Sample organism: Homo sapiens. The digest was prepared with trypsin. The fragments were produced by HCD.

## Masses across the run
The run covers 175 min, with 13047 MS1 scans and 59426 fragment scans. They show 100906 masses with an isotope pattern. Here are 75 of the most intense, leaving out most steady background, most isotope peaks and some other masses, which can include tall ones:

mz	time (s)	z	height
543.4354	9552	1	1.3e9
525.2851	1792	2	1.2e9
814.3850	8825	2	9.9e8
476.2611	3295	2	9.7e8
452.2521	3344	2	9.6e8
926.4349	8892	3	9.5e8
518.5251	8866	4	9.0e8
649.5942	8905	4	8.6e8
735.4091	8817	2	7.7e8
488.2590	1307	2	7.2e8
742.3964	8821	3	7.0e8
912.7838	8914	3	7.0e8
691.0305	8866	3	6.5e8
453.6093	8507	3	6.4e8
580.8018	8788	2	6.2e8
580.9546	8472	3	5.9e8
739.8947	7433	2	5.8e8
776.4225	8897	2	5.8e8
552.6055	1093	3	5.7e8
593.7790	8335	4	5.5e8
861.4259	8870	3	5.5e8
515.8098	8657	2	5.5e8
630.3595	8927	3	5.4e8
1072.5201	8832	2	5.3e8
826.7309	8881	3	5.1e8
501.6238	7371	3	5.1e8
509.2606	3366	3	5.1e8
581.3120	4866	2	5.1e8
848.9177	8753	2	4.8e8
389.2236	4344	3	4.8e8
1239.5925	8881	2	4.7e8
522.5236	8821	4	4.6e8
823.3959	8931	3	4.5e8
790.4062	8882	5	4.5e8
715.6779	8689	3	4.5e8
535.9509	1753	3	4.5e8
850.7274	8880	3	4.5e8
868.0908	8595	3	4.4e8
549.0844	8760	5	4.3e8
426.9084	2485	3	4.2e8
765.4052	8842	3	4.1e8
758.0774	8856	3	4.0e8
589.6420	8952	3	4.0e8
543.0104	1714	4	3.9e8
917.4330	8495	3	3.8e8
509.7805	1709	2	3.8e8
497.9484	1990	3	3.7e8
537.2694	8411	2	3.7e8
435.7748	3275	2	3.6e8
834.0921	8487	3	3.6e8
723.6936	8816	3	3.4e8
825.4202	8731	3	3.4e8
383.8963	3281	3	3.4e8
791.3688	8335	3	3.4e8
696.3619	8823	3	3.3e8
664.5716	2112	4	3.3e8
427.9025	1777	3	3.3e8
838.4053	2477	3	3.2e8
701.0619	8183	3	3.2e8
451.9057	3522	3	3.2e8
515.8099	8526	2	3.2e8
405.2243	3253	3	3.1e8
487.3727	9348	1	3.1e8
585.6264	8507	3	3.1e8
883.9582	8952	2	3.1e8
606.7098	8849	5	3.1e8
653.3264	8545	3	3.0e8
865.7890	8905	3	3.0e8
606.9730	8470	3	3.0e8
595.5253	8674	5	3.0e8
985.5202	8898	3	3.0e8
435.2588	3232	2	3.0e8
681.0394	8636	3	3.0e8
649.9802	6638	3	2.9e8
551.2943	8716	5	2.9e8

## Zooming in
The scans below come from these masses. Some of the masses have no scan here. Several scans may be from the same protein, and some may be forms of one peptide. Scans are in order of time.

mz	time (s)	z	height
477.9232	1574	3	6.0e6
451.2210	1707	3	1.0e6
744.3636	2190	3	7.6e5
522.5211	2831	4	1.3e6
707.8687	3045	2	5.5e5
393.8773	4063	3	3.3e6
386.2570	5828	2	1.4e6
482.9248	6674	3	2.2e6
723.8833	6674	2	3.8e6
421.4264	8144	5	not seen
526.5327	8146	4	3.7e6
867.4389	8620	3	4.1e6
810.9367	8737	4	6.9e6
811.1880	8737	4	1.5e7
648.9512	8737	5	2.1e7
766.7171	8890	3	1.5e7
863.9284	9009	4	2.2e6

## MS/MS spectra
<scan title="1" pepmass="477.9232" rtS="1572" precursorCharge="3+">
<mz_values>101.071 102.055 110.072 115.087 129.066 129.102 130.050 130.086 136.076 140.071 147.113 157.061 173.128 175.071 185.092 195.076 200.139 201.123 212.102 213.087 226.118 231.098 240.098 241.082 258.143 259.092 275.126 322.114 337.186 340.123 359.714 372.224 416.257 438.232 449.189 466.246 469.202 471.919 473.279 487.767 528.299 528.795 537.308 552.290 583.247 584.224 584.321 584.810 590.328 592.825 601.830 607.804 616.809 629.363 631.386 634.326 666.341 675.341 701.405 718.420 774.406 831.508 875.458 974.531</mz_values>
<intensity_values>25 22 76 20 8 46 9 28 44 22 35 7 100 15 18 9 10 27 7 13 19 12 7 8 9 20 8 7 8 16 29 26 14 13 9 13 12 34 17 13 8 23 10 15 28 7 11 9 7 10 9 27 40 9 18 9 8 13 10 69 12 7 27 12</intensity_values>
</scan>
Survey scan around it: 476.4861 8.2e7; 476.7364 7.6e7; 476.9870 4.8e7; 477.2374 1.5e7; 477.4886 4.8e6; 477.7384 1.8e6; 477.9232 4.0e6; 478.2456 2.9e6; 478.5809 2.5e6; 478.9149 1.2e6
Interpreted peaks:
- a1, 101.071
- imm(E), 102.055
- y1-H2O, 129.102
- y1-NH3, 130.086
- y1, 147.113
- b2-H2O, 212.102
- b2-NH3, 213.087
- y2-NH3, 258.143
- y6(2+), 359.714
- y7(2+), 416.257
- b4-H2O, 469.202
- parent-H2O(3+), 471.919
- y8(2+), 473.279
- y9-H2O(2+), 528.299
- y9-NH3(2+), 528.795
- y9(2+), 537.308
- b5-H2O, 583.247
- y10-H2O(2+), 592.825
- y10(2+), 601.830
- y5, 631.386
- b11-H2O(2+), 634.326
- y6, 718.420
- y7, 831.508
Candidate sequences:
1. QTEQNISSRIQK - 0.99

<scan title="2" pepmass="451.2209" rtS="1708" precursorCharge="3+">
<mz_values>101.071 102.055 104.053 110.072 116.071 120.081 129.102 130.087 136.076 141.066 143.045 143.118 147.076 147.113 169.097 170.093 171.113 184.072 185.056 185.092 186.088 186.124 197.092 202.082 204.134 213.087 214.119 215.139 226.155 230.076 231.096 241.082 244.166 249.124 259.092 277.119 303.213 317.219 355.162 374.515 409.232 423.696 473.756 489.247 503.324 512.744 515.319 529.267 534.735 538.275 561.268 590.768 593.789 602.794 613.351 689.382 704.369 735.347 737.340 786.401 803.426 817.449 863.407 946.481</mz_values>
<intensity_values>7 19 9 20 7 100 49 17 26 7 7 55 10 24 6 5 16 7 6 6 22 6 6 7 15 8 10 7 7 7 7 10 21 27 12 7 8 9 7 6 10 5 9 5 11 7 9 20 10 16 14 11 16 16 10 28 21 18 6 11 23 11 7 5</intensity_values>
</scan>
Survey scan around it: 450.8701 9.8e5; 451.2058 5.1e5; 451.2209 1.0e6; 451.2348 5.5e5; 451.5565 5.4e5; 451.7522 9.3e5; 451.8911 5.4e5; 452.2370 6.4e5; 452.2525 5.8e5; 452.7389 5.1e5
Interpreted peaks:
- imm(Q), 101.071
- imm(E), 102.055
- imm(F), 120.081
- y1-H2O, 129.102
- y1-NH3, 130.087
- y1, 147.113
- a2, 249.124
- b2, 277.119
- y7(2+), 409.232
- y8(2+), 473.756
- y9-H2O(2+), 529.267
- y9(2+), 538.275
- y10-H2O(2+), 593.789
- y10(2+), 602.794
- y6, 704.369
- y7, 817.449
- y8, 946.481
Candidate sequences:
1. FEEELGSRQEK - 0.99

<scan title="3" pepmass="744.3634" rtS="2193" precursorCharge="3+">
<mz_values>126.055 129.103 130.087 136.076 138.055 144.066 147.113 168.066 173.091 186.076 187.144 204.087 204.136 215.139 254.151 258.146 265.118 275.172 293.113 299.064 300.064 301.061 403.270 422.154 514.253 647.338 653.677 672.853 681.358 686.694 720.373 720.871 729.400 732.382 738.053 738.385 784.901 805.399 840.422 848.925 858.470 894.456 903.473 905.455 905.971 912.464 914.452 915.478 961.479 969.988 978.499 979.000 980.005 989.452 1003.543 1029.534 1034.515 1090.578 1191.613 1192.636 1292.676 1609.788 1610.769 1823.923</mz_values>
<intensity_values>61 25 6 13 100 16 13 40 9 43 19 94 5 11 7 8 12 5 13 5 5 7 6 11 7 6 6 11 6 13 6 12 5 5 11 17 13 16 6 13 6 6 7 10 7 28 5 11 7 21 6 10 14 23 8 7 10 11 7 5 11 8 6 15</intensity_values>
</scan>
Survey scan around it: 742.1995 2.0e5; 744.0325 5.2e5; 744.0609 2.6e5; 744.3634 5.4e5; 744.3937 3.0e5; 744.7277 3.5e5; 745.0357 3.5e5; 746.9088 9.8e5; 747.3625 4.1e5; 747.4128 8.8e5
Interpreted peaks:
- y1-H2O, 129.103
- y1-NH3, 130.087
- imm(Y), 136.076
- y1, 147.113
- y3-NH3(2+), 173.091
- a2, 265.118
- b2, 293.113
- b3, 422.154
- y13(2+), 720.871
- y6-NH3, 729.400
- y14(2+), 784.901
- y15-NH3(2+), 840.422
- y15(2+), 848.925
- y16(2+), 905.455
- y17-NH3(2+), 961.479
- y17(2+), 969.988
- y18(2+), 1034.515
Candidate sequences:
1. YEELQQTAGRHGDDLRNTK - 0.90

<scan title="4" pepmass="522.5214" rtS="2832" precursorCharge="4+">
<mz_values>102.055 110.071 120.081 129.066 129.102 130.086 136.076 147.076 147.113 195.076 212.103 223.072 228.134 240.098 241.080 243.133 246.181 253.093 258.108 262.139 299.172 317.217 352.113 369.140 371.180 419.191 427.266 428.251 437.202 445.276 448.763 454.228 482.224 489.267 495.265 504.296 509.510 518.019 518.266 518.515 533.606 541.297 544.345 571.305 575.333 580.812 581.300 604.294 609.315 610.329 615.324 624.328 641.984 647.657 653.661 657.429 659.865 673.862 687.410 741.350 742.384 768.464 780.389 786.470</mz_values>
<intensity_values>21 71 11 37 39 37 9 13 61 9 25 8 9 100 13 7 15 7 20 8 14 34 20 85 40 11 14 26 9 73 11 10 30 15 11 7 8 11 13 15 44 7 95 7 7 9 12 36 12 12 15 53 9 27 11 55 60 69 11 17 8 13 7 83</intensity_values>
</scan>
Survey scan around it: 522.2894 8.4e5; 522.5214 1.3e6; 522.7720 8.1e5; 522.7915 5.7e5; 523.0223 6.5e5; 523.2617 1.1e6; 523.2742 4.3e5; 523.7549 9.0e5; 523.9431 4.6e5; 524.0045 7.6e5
Interpreted peaks:
- imm(E), 102.055
- imm(H), 110.071
- y1-H2O, 129.102
- y1-NH3, 130.086
- imm(Y), 136.076
- y1, 147.113
- y2, 262.139
- y6(2+), 371.180
- y4, 489.267
- b13(3+), 495.265
- b4, 504.296
- parent-H2O(4+), 518.019
- parent-NH3(4+), 518.266
- parent-NH3(4+) 13C, 518.515
- b14(3+), 533.606
- b15(3+), 571.305
- b5, 575.333
- b10(2+), 580.812
- y5, 604.294
- b16(3+), 609.315
- b11-H2O(2+), 615.324
- b11(2+), 624.328
- b17(3+), 647.657
- b12(2+), 673.862
- y6, 741.350
Candidate sequences:
1. RYLAAQREATSVHDLNDK - 0.99

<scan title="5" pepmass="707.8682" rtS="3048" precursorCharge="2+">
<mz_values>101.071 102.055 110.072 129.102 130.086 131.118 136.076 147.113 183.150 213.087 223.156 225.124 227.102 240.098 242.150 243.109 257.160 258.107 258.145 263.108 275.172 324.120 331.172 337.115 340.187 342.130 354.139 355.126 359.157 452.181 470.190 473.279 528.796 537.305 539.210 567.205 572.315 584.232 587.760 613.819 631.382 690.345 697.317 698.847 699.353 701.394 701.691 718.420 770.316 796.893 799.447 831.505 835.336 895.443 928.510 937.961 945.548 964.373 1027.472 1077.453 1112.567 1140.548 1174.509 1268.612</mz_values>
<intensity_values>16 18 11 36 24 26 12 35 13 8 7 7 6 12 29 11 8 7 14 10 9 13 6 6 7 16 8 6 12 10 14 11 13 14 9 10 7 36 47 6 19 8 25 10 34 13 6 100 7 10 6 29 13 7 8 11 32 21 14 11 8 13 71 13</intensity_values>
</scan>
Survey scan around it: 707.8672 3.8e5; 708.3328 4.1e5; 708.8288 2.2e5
Compared with scan 1, this peptide measures about 17.03 Da lighter. Shared peaks include scan 1's y1, y5, y6, y7, y8(2+) and y9(2+).
Interpreted peaks:
- imm(Q), 101.071
- imm(E), 102.055
- y1-H2O, 129.102
- y1-NH3, 130.086
- y1, 147.113
- b2, 213.087
- internal-EQ-H2O, 240.098
- internal-IQ, 242.150
- internal-QN, 243.109
- y2-H2O, 257.160
- internal-EQ, 258.107
- y2-NH3, 258.145
- y2, 275.172
- b3-H2O, 324.120
- internal-SSR, 331.172
- b3, 342.130
- internal-TEQ, 359.157
- b4-H2O, 452.181
- b4, 470.190
- y8(2+), 473.279
- y9-NH3(2+), 528.796
- y9(2+), 537.305
- b5-NH3, 567.205
- b5, 584.232
- y5, 631.382
- b6, 697.317
- parent-NH3(2+), 699.353
- y6-NH3, 701.394
- y6, 718.420
- y7, 831.505
- y8-NH3, 928.510
- y8, 945.548
- b9, 1027.472
- b11, 1268.612
Candidate sequences:
1. [-17.0265]-QTEQNISSRIQK - 0.99

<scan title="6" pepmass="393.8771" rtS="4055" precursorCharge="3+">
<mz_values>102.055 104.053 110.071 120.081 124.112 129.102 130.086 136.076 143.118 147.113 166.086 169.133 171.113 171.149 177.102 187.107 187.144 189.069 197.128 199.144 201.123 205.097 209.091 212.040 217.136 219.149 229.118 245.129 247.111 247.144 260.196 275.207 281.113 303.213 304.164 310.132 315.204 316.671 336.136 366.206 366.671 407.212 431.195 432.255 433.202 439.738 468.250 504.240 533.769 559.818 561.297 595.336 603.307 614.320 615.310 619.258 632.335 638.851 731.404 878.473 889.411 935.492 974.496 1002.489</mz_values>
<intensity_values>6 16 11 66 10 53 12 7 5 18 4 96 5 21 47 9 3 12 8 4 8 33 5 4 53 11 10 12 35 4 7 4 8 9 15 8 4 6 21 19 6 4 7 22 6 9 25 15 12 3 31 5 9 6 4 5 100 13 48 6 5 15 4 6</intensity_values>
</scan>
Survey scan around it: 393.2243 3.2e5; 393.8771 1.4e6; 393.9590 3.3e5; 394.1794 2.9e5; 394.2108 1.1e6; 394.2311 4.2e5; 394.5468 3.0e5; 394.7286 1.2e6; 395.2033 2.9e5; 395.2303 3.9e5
Interpreted peaks:
- imm(E), 102.055
- imm(M), 104.053
- imm(F), 120.081
- y1-H2O, 129.102
- y1-NH3, 130.086
- internal-VA-CO, 143.118
- y1, 147.113
- internal-VA, 171.113
- internal-GF-CO, 177.102
- internal-MG, 189.069
- internal-GF, 205.097
- a2, 217.136
- internal-FV-CO, 219.149
- b2, 245.129
- internal-FV, 247.144
- y2, 303.213
- internal-GFV, 304.164
- y5(2+), 316.671
- internal-MGF, 336.136
- y6(2+), 366.206
- y3, 432.255
- y7(2+), 439.738
- y8(2+), 468.250
- y9(2+), 533.769
- y4, 561.297
- y5-H2O, 614.320
- y5-NH3, 615.310
- y5, 632.335
- y6, 731.404
- y7, 878.473
- y8, 935.492
Candidate sequences:
1. LMGFVAEERK - 0.99

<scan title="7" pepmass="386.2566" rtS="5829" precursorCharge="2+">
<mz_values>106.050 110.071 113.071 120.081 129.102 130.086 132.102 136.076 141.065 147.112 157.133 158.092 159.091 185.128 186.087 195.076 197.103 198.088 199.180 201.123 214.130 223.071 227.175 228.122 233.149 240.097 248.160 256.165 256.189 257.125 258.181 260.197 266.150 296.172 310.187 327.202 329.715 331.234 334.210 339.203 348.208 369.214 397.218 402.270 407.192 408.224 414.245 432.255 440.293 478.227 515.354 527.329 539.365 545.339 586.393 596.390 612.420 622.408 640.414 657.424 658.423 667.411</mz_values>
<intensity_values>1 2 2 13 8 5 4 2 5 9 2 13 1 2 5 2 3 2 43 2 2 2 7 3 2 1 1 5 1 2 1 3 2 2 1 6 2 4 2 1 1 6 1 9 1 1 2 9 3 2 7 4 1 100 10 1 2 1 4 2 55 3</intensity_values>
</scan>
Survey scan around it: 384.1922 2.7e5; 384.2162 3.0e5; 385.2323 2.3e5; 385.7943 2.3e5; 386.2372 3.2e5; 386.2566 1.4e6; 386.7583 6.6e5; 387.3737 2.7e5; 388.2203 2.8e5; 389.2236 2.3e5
Interpreted peaks:
- y1, 132.102
- a2, 199.180
- internal-VT, 201.123
- internal-GR, 214.130
- b2, 227.175
- y2, 233.149
- y6(2+), 329.715
- internal-GRVT, 414.245
- b4, 440.293
- y5-H2O, 527.329
- b5, 539.365
- y5, 545.339
- a6, 612.420
- b6-H2O, 622.408
- b6, 640.414
- y6, 658.423
Candidate sequences:
1. LLGRVTI - 0.95

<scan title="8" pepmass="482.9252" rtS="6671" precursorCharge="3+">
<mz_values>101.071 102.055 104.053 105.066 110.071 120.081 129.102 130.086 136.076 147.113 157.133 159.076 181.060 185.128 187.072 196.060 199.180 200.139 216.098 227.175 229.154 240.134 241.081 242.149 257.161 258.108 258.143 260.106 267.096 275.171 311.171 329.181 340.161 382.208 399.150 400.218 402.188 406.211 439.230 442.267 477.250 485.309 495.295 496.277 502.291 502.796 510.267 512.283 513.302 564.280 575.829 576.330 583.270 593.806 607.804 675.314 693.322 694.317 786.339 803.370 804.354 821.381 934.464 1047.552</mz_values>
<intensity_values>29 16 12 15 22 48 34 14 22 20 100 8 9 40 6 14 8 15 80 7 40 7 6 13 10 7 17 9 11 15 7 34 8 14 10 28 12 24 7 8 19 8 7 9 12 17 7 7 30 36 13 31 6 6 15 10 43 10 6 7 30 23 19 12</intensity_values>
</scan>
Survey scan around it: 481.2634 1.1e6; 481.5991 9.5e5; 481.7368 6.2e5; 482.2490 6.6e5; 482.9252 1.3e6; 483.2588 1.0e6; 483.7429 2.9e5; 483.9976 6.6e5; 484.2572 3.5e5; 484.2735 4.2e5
Interpreted peaks:
- imm(Q), 101.071
- imm(E), 102.055
- imm(M), 104.053
- y1-H2O, 129.102
- y1-NH3, 130.086
- y1, 147.113
- a2, 157.133
- internal-SA, 159.076
- b2, 185.128
- internal-IL-CO, 199.180
- internal-SQ, 216.098
- internal-IL, 227.175
- internal-QI, 242.149
- y2-H2O, 257.161
- internal-QE, 258.108
- y2-NH3, 258.143
- internal-MQ, 260.106
- y2, 275.171
- internal-ISQ-H2O, 311.171
- internal-ISQ, 329.181
- b4-H2O, 382.208
- b4, 400.218
- y7-H2O(2+), 402.188
- y3, 406.211
- internal-ISQI, 442.267
- y4, 477.250
- a5, 485.309
- b5-H2O, 495.295
- b5-NH3, 496.277
- b5, 513.302
- y5, 564.280
- y6-H2O, 675.314
- y6, 693.322
- y7-H2O, 803.370
- y7-NH3, 804.354
- y7, 821.381
- y8, 934.464
- y9, 1047.552
Candidate sequences:
1. AISQILQESAMQK - 0.99

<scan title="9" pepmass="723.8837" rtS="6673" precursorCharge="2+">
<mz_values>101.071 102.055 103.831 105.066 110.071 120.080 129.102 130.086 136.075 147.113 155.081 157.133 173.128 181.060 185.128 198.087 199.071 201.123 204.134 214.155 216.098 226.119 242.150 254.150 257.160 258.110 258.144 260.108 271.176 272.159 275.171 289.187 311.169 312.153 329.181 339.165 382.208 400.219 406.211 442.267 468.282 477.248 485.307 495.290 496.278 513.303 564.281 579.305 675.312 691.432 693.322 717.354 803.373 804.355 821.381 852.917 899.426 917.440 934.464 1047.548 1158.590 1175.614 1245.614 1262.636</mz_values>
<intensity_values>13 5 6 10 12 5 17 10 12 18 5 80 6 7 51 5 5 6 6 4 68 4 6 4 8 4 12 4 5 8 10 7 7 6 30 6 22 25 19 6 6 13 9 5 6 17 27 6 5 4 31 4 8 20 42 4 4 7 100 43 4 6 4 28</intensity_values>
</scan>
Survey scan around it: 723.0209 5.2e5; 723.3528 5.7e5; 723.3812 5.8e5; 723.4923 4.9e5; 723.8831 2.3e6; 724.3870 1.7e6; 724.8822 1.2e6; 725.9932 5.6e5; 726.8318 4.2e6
The same neutral mass as scan 8, in a different charge state and at about the same time. Recurring here: scan 8's y2, y3, y4, y5, y6, y7, y8 and y9.
Interpreted peaks:
- imm(Q), 101.071
- imm(E), 102.055
- y1-H2O, 129.102
- y1-NH3, 130.086
- y1, 147.113
- a2, 157.133
- internal-IS-CO, 173.128
- b2, 185.128
- internal-SQ-H2O, 198.087
- internal-IS, 201.123
- internal-QI-CO, 214.155
- internal-SQ, 216.098
- internal-QI, 242.150
- b3-H2O, 254.150
- y2-H2O, 257.160
- internal-QE, 258.110
- y2-NH3, 258.144
- internal-MQ, 260.108
- b3, 272.159
- y2, 275.171
- internal-ISQ-H2O, 311.169
- internal-ISQ, 329.181
- b4-H2O, 382.208
- b4, 400.219
- y3, 406.211
- internal-ISQI, 442.267
- y4, 477.248
- a5, 485.307
- b5-H2O, 495.290
- b5-NH3, 496.278
- b5, 513.303
- y5, 564.281
- y10-H2O(2+), 579.305
- y6-H2O, 675.312
- y6, 693.322
- y7-H2O, 803.373
- y7-NH3, 804.355
- y7, 821.381
- y8-NH3, 917.440
- y8, 934.464
- y9, 1047.548
- y10-NH3, 1158.590
- y10, 1175.614
- y11-NH3, 1245.614
- y11, 1262.636
Candidate sequences:
1. AISQILQESAMQK - 0.99

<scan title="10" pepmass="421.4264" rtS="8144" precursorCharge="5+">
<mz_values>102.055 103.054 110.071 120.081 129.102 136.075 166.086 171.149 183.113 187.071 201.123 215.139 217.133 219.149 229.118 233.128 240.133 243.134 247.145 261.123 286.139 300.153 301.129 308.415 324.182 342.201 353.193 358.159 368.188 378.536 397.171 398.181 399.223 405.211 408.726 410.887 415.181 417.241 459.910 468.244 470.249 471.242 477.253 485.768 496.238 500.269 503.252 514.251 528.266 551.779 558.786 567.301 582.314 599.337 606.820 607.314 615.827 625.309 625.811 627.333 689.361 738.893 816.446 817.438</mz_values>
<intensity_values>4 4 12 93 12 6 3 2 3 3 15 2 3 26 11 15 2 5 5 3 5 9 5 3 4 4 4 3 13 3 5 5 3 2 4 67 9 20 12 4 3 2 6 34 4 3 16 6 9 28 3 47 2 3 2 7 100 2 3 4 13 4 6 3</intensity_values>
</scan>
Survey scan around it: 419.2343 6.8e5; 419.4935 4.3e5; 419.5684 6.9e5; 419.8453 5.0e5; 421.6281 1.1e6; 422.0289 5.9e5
Interpreted peaks:
- imm(E), 102.055
- imm(H), 110.071
- imm(F), 120.081
- y1-H2O, 129.102
- imm(Y), 136.075
- internal-EG, 187.071
- a2, 201.123
- internal-LE-CO, 215.139
- internal-VF-CO, 219.149
- b2, 229.118
- internal-PY-CO, 233.128
- internal-LE, 243.134
- internal-VF, 247.145
- internal-PY, 261.123
- internal-EGV, 286.139
- internal-LEG, 300.153
- internal-YH, 301.129
- y8(3+), 324.182
- b3, 342.201
- internal-DLE, 358.159
- y9(3+), 378.536
- internal-PYH, 398.181
- internal-LEGV, 399.223
- y7-NH3(2+), 408.726
- y10(3+), 410.887
- internal-DLEG, 415.181
- y7(2+), 417.241
- y11(3+), 459.910
- b4, 471.242
- y8-NH3(2+), 477.253
- y8(2+), 485.768
- a5, 500.269
- b5, 528.266
- y9-NH3(2+), 558.786
- y9(2+), 567.301
- a6, 599.337
- y10-NH3(2+), 607.314
- y10(2+), 615.827
- b6, 627.333
- y11(2+), 689.361
- y12(2+), 738.893
- y7-NH3, 816.446
Candidate sequences:
1. LDLEGVVFPYHPRGGRYK - 0.99

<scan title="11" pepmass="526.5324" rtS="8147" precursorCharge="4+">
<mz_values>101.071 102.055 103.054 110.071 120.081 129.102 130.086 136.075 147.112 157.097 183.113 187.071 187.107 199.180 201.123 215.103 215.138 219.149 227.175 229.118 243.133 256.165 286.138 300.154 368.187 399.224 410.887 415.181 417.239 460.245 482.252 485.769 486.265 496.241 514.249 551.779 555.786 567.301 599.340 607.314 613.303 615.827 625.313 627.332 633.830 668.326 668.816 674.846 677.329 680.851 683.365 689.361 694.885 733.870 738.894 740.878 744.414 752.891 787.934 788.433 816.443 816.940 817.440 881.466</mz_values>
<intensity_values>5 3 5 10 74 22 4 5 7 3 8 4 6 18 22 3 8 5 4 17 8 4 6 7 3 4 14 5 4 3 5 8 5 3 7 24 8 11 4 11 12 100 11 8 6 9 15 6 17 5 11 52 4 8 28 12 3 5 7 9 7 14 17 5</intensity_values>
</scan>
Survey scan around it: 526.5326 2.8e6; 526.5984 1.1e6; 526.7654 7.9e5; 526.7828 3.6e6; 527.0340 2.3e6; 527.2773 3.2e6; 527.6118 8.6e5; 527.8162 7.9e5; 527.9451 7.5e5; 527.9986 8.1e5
Same neutral mass as scan 10, at another charge and at about the same time. Recurring here: scan 10's b6, y7(2+), y8(2+), y9(2+), y10(2+), y10(3+), y11(2+) and y12(2+).
Interpreted peaks:
- imm(E), 102.055
- imm(H), 110.071
- imm(F), 120.081
- y1-H2O, 129.102
- y1-NH3, 130.086
- imm(Y), 136.075
- y1, 147.112
- internal-GV, 157.097
- internal-EG, 187.071
- a2, 201.123
- internal-LE-CO, 215.138
- b2, 229.118
- internal-LE, 243.133
- internal-GVV, 256.165
- internal-EGV, 286.138
- internal-LEG, 300.154
- internal-LEGV, 399.224
- y10(3+), 410.887
- internal-DLEG, 415.181
- y7(2+), 417.239
- y8(2+), 485.769
- y9(2+), 567.301
- a6, 599.340
- y10-NH3(2+), 607.314
- y10(2+), 615.827
- b6, 627.332
- y11-NH3(2+), 680.851
- y11(2+), 689.361
- y12(2+), 738.894
- y13(2+), 788.433
- y7-NH3, 816.443
- y14(2+), 816.940
- y14(2+) 13C, 817.440
- y15(2+), 881.466
Candidate sequences:
1. LDLEGVVFPYHPRGGRYK - 0.99

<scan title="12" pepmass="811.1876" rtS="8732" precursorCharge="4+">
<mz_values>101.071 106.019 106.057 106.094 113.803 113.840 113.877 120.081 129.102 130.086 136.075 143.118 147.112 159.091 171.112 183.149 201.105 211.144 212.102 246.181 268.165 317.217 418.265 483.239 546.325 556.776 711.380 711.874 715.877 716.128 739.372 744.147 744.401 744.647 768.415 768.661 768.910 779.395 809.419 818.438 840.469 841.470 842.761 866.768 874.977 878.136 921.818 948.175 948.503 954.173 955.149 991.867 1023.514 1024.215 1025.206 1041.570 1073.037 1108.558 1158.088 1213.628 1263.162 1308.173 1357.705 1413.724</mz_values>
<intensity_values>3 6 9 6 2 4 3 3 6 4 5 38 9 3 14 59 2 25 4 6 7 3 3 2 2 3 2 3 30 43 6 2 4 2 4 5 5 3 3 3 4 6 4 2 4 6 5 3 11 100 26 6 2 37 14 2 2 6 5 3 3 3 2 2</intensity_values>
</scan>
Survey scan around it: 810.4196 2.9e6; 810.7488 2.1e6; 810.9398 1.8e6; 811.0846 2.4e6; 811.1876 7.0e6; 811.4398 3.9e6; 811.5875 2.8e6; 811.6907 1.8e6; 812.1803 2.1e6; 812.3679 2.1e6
Interpreted peaks:
- imm(Q), 101.071
- imm(F), 120.081
- y1-H2O, 129.102
- y1-NH3, 130.086
- imm(Y), 136.075
- a2, 143.118
- y1, 147.112
- imm(W), 159.091
- b2, 171.112
- internal-PL-CO, 183.149
- internal-PL, 211.144
- y2, 246.181
- b3, 268.165
- y3, 317.217
- y4, 418.265
- y5, 546.325
- y26(4+), 744.147
- y26(4+) 13C, 744.401
- y26(4+) 13C2, 744.647
- y27(4+), 768.415
- y27(4+) 13C, 768.661
- y27(4+) 13C2, 768.910
- b21(3+), 809.419
- y15(2+), 818.438
- y16(2+), 874.977
- y23(3+), 878.136
- y24(3+), 921.818
- y17(2+), 948.503
- y25(3+), 954.173
- y26(3+), 991.867
- y27(3+), 1024.215
- b21(2+), 1213.628
- b22(2+), 1263.162
Candidate sequences:
1. AVPLPMTVRGHWFLSPRTEYSVAVQTAVK picked at isotope +1 - 0.99

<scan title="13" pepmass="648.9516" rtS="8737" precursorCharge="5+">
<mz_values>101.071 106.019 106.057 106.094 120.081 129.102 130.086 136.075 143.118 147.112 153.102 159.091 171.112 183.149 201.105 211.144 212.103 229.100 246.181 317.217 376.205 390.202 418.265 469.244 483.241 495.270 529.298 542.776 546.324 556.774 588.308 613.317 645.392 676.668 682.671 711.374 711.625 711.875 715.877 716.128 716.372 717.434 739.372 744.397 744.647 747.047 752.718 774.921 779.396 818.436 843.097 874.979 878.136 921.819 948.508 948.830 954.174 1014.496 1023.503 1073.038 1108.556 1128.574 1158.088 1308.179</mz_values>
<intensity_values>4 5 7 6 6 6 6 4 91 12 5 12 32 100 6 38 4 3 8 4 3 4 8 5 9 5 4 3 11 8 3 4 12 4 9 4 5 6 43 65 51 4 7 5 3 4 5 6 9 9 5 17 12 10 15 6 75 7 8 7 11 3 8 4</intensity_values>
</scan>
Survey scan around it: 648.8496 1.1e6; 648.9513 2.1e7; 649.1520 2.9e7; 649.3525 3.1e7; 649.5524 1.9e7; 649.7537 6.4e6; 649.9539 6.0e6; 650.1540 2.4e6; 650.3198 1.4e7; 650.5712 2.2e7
Interpreted peaks:
- imm(Q), 101.071
- imm(F), 120.081
- y1-H2O, 129.102
- y1-NH3, 130.086
- imm(Y), 136.075
- a2, 143.118
- y1, 147.112
- b2-H2O, 153.102
- imm(W), 159.091
- b2, 171.112
- internal-PL-CO, 183.149
- internal-PM-CO, 201.105
- internal-PL, 211.144
- internal-PM, 229.100
- y2, 246.181
- y3, 317.217
- y4, 418.265
- y5-NH3, 529.298
- y5, 546.324
- y6, 645.392
- y14(2+), 774.921
- y15(2+), 818.436
- y16(2+), 874.979
- y23(3+), 878.136
- y24(3+), 921.819
- y17(2+), 948.508
- y25(3+), 954.174
- y23-NH3(2+), 1308.179
Candidate sequences:
1. AVPLPMTVRGHWFLSPRTEYSVAVQTAVK - 0.99

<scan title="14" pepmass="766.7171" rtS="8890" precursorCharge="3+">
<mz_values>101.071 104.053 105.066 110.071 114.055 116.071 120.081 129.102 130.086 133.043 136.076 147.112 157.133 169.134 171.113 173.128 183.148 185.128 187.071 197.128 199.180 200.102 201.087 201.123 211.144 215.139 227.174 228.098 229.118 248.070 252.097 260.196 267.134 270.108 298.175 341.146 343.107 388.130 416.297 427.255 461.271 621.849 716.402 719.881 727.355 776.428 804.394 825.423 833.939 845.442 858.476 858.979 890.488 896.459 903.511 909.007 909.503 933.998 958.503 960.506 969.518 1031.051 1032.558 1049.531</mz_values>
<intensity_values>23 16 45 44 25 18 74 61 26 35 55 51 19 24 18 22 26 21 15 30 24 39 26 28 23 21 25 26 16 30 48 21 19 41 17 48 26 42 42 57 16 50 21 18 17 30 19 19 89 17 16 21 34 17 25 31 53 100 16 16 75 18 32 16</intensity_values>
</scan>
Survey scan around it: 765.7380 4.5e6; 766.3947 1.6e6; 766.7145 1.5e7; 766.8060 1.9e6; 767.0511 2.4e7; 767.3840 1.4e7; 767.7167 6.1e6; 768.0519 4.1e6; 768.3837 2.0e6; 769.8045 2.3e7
Interpreted peaks:
- imm(Q), 101.071
- imm(H), 110.071
- b1, 114.055
- y1-H2O, 129.102
- y1-NH3, 130.086
- imm(C(cam)), 133.043
- y1, 147.112
- b2, 201.087
- y2, 260.196
- b3-H2O, 343.107
- y12(2+), 719.881
- y13(2+), 776.428
- y14-NH3(2+), 825.423
- y14(2+), 833.939
- y15(2+), 890.488
- y16(2+), 933.998
- y17-H2O(2+), 960.506
- y17(2+), 969.518
- y18(2+), 1049.531
Candidate sequences:
1. [+42.0106]-ASC[+57.0215]ASIDIEDATQHLRDILK - 0.99

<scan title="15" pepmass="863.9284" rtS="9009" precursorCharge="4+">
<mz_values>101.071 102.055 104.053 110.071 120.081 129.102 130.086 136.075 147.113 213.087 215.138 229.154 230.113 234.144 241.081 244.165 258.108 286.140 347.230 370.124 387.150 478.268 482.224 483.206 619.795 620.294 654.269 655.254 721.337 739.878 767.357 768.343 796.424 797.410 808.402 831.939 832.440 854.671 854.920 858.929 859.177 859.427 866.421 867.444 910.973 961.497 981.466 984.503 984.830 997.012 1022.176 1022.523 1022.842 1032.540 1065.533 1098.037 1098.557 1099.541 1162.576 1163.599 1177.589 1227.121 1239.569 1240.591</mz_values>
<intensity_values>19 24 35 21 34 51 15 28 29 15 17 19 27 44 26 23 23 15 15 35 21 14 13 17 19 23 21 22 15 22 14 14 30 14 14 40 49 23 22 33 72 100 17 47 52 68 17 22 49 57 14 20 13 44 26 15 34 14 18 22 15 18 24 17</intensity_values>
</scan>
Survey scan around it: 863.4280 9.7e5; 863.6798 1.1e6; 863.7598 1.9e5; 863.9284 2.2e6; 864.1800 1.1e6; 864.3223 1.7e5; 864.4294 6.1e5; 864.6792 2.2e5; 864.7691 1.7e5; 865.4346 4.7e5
Interpreted peaks:
- a1, 101.071
- imm(E), 102.055
- imm(M), 104.053
- y1-H2O, 129.102
- y1-NH3, 130.086
- y1, 147.113
- a2, 230.113
- y2, 234.144
- b2-NH3, 241.081
- b2, 258.108
- internal-LGD, 286.140
- y3, 347.230
- b3-NH3, 370.124
- b3, 387.150
- y4, 478.268
- b4-H2O, 482.224
- b4-NH3, 483.206
- b11-H2O(2+), 619.795
- b11-NH3(2+), 620.294
- b6-H2O, 654.269
- b6-NH3, 655.254
- y13(2+), 739.878
- b7-H2O, 767.357
- b7-NH3, 768.343
- y14(2+), 796.424
- y15(2+), 831.939
- y15(2+) 13C, 832.440
- parent-H2O(4+), 858.929
- parent-NH3(4+), 859.177
- parent-NH3(4+) 13C, 859.427
- b8-H2O, 866.421
- y17(2+), 910.973
- y18(2+), 961.497
- y19(2+), 997.012
- y20(2+), 1032.540
- y22(2+), 1162.576
- b11-NH3, 1239.569
Candidate sequences:
1. QEELGDLVDKEMAATSAAIETATARIEEMLSK picked at isotope +2 - 0.99

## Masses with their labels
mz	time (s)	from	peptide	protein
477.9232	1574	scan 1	QTEQNISSRIQK	LRSAM1
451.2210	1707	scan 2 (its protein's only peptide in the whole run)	FEEELGSRQEK	DROSHA (rests on one peptide)
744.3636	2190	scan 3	YEELQQTAGRHGDDLRNTK	KRT5 (or a close relative), a contaminant
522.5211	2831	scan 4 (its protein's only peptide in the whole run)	RYLAAQREATSVHDLNDK	PPFIA1 (rests on one peptide)
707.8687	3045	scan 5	[-17.0265]-QTEQNISSRIQK	LRSAM1
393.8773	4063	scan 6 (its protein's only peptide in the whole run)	LMGFVAEERK	UNG (rests on one peptide)
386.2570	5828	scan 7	LLGRVTI	H2AC4 (or a close relative)
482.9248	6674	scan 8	AISQILQESAMQK	LRSAM1
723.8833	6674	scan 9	AISQILQESAMQK	LRSAM1
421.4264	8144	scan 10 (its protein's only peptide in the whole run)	LDLEGVVFPYHPRGGRYK	HAPLN4 (rests on one peptide)
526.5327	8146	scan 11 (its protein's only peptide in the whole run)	LDLEGVVFPYHPRGGRYK	HAPLN4 (rests on one peptide)
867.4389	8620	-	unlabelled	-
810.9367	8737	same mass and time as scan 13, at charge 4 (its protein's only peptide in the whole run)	AVPLPMTVRGHWFLSPRTEYSVAVQTAVK	PHYHIP (rests on one peptide)
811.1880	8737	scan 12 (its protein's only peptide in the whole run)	AVPLPMTVRGHWFLSPRTEYSVAVQTAVK picked at isotope +1	PHYHIP (rests on one peptide)
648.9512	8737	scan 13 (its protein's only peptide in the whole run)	AVPLPMTVRGHWFLSPRTEYSVAVQTAVK	PHYHIP (rests on one peptide)
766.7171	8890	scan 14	[+42.0106]-ASC[+57.0215]ASIDIEDATQHLRDILK	EDC4
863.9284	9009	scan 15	QEELGDLVDKEMAATSAAIETATARIEEMLSK picked at isotope +2	HIP1

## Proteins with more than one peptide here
- Scans 1, 5, 8 and 9: 2 peptides of E3 ubiquitin-protein ligase LRSAM1 (LRSAM1, Q6UWE0). These scans cover residues 330-341 and 442-454 of its 723 residues.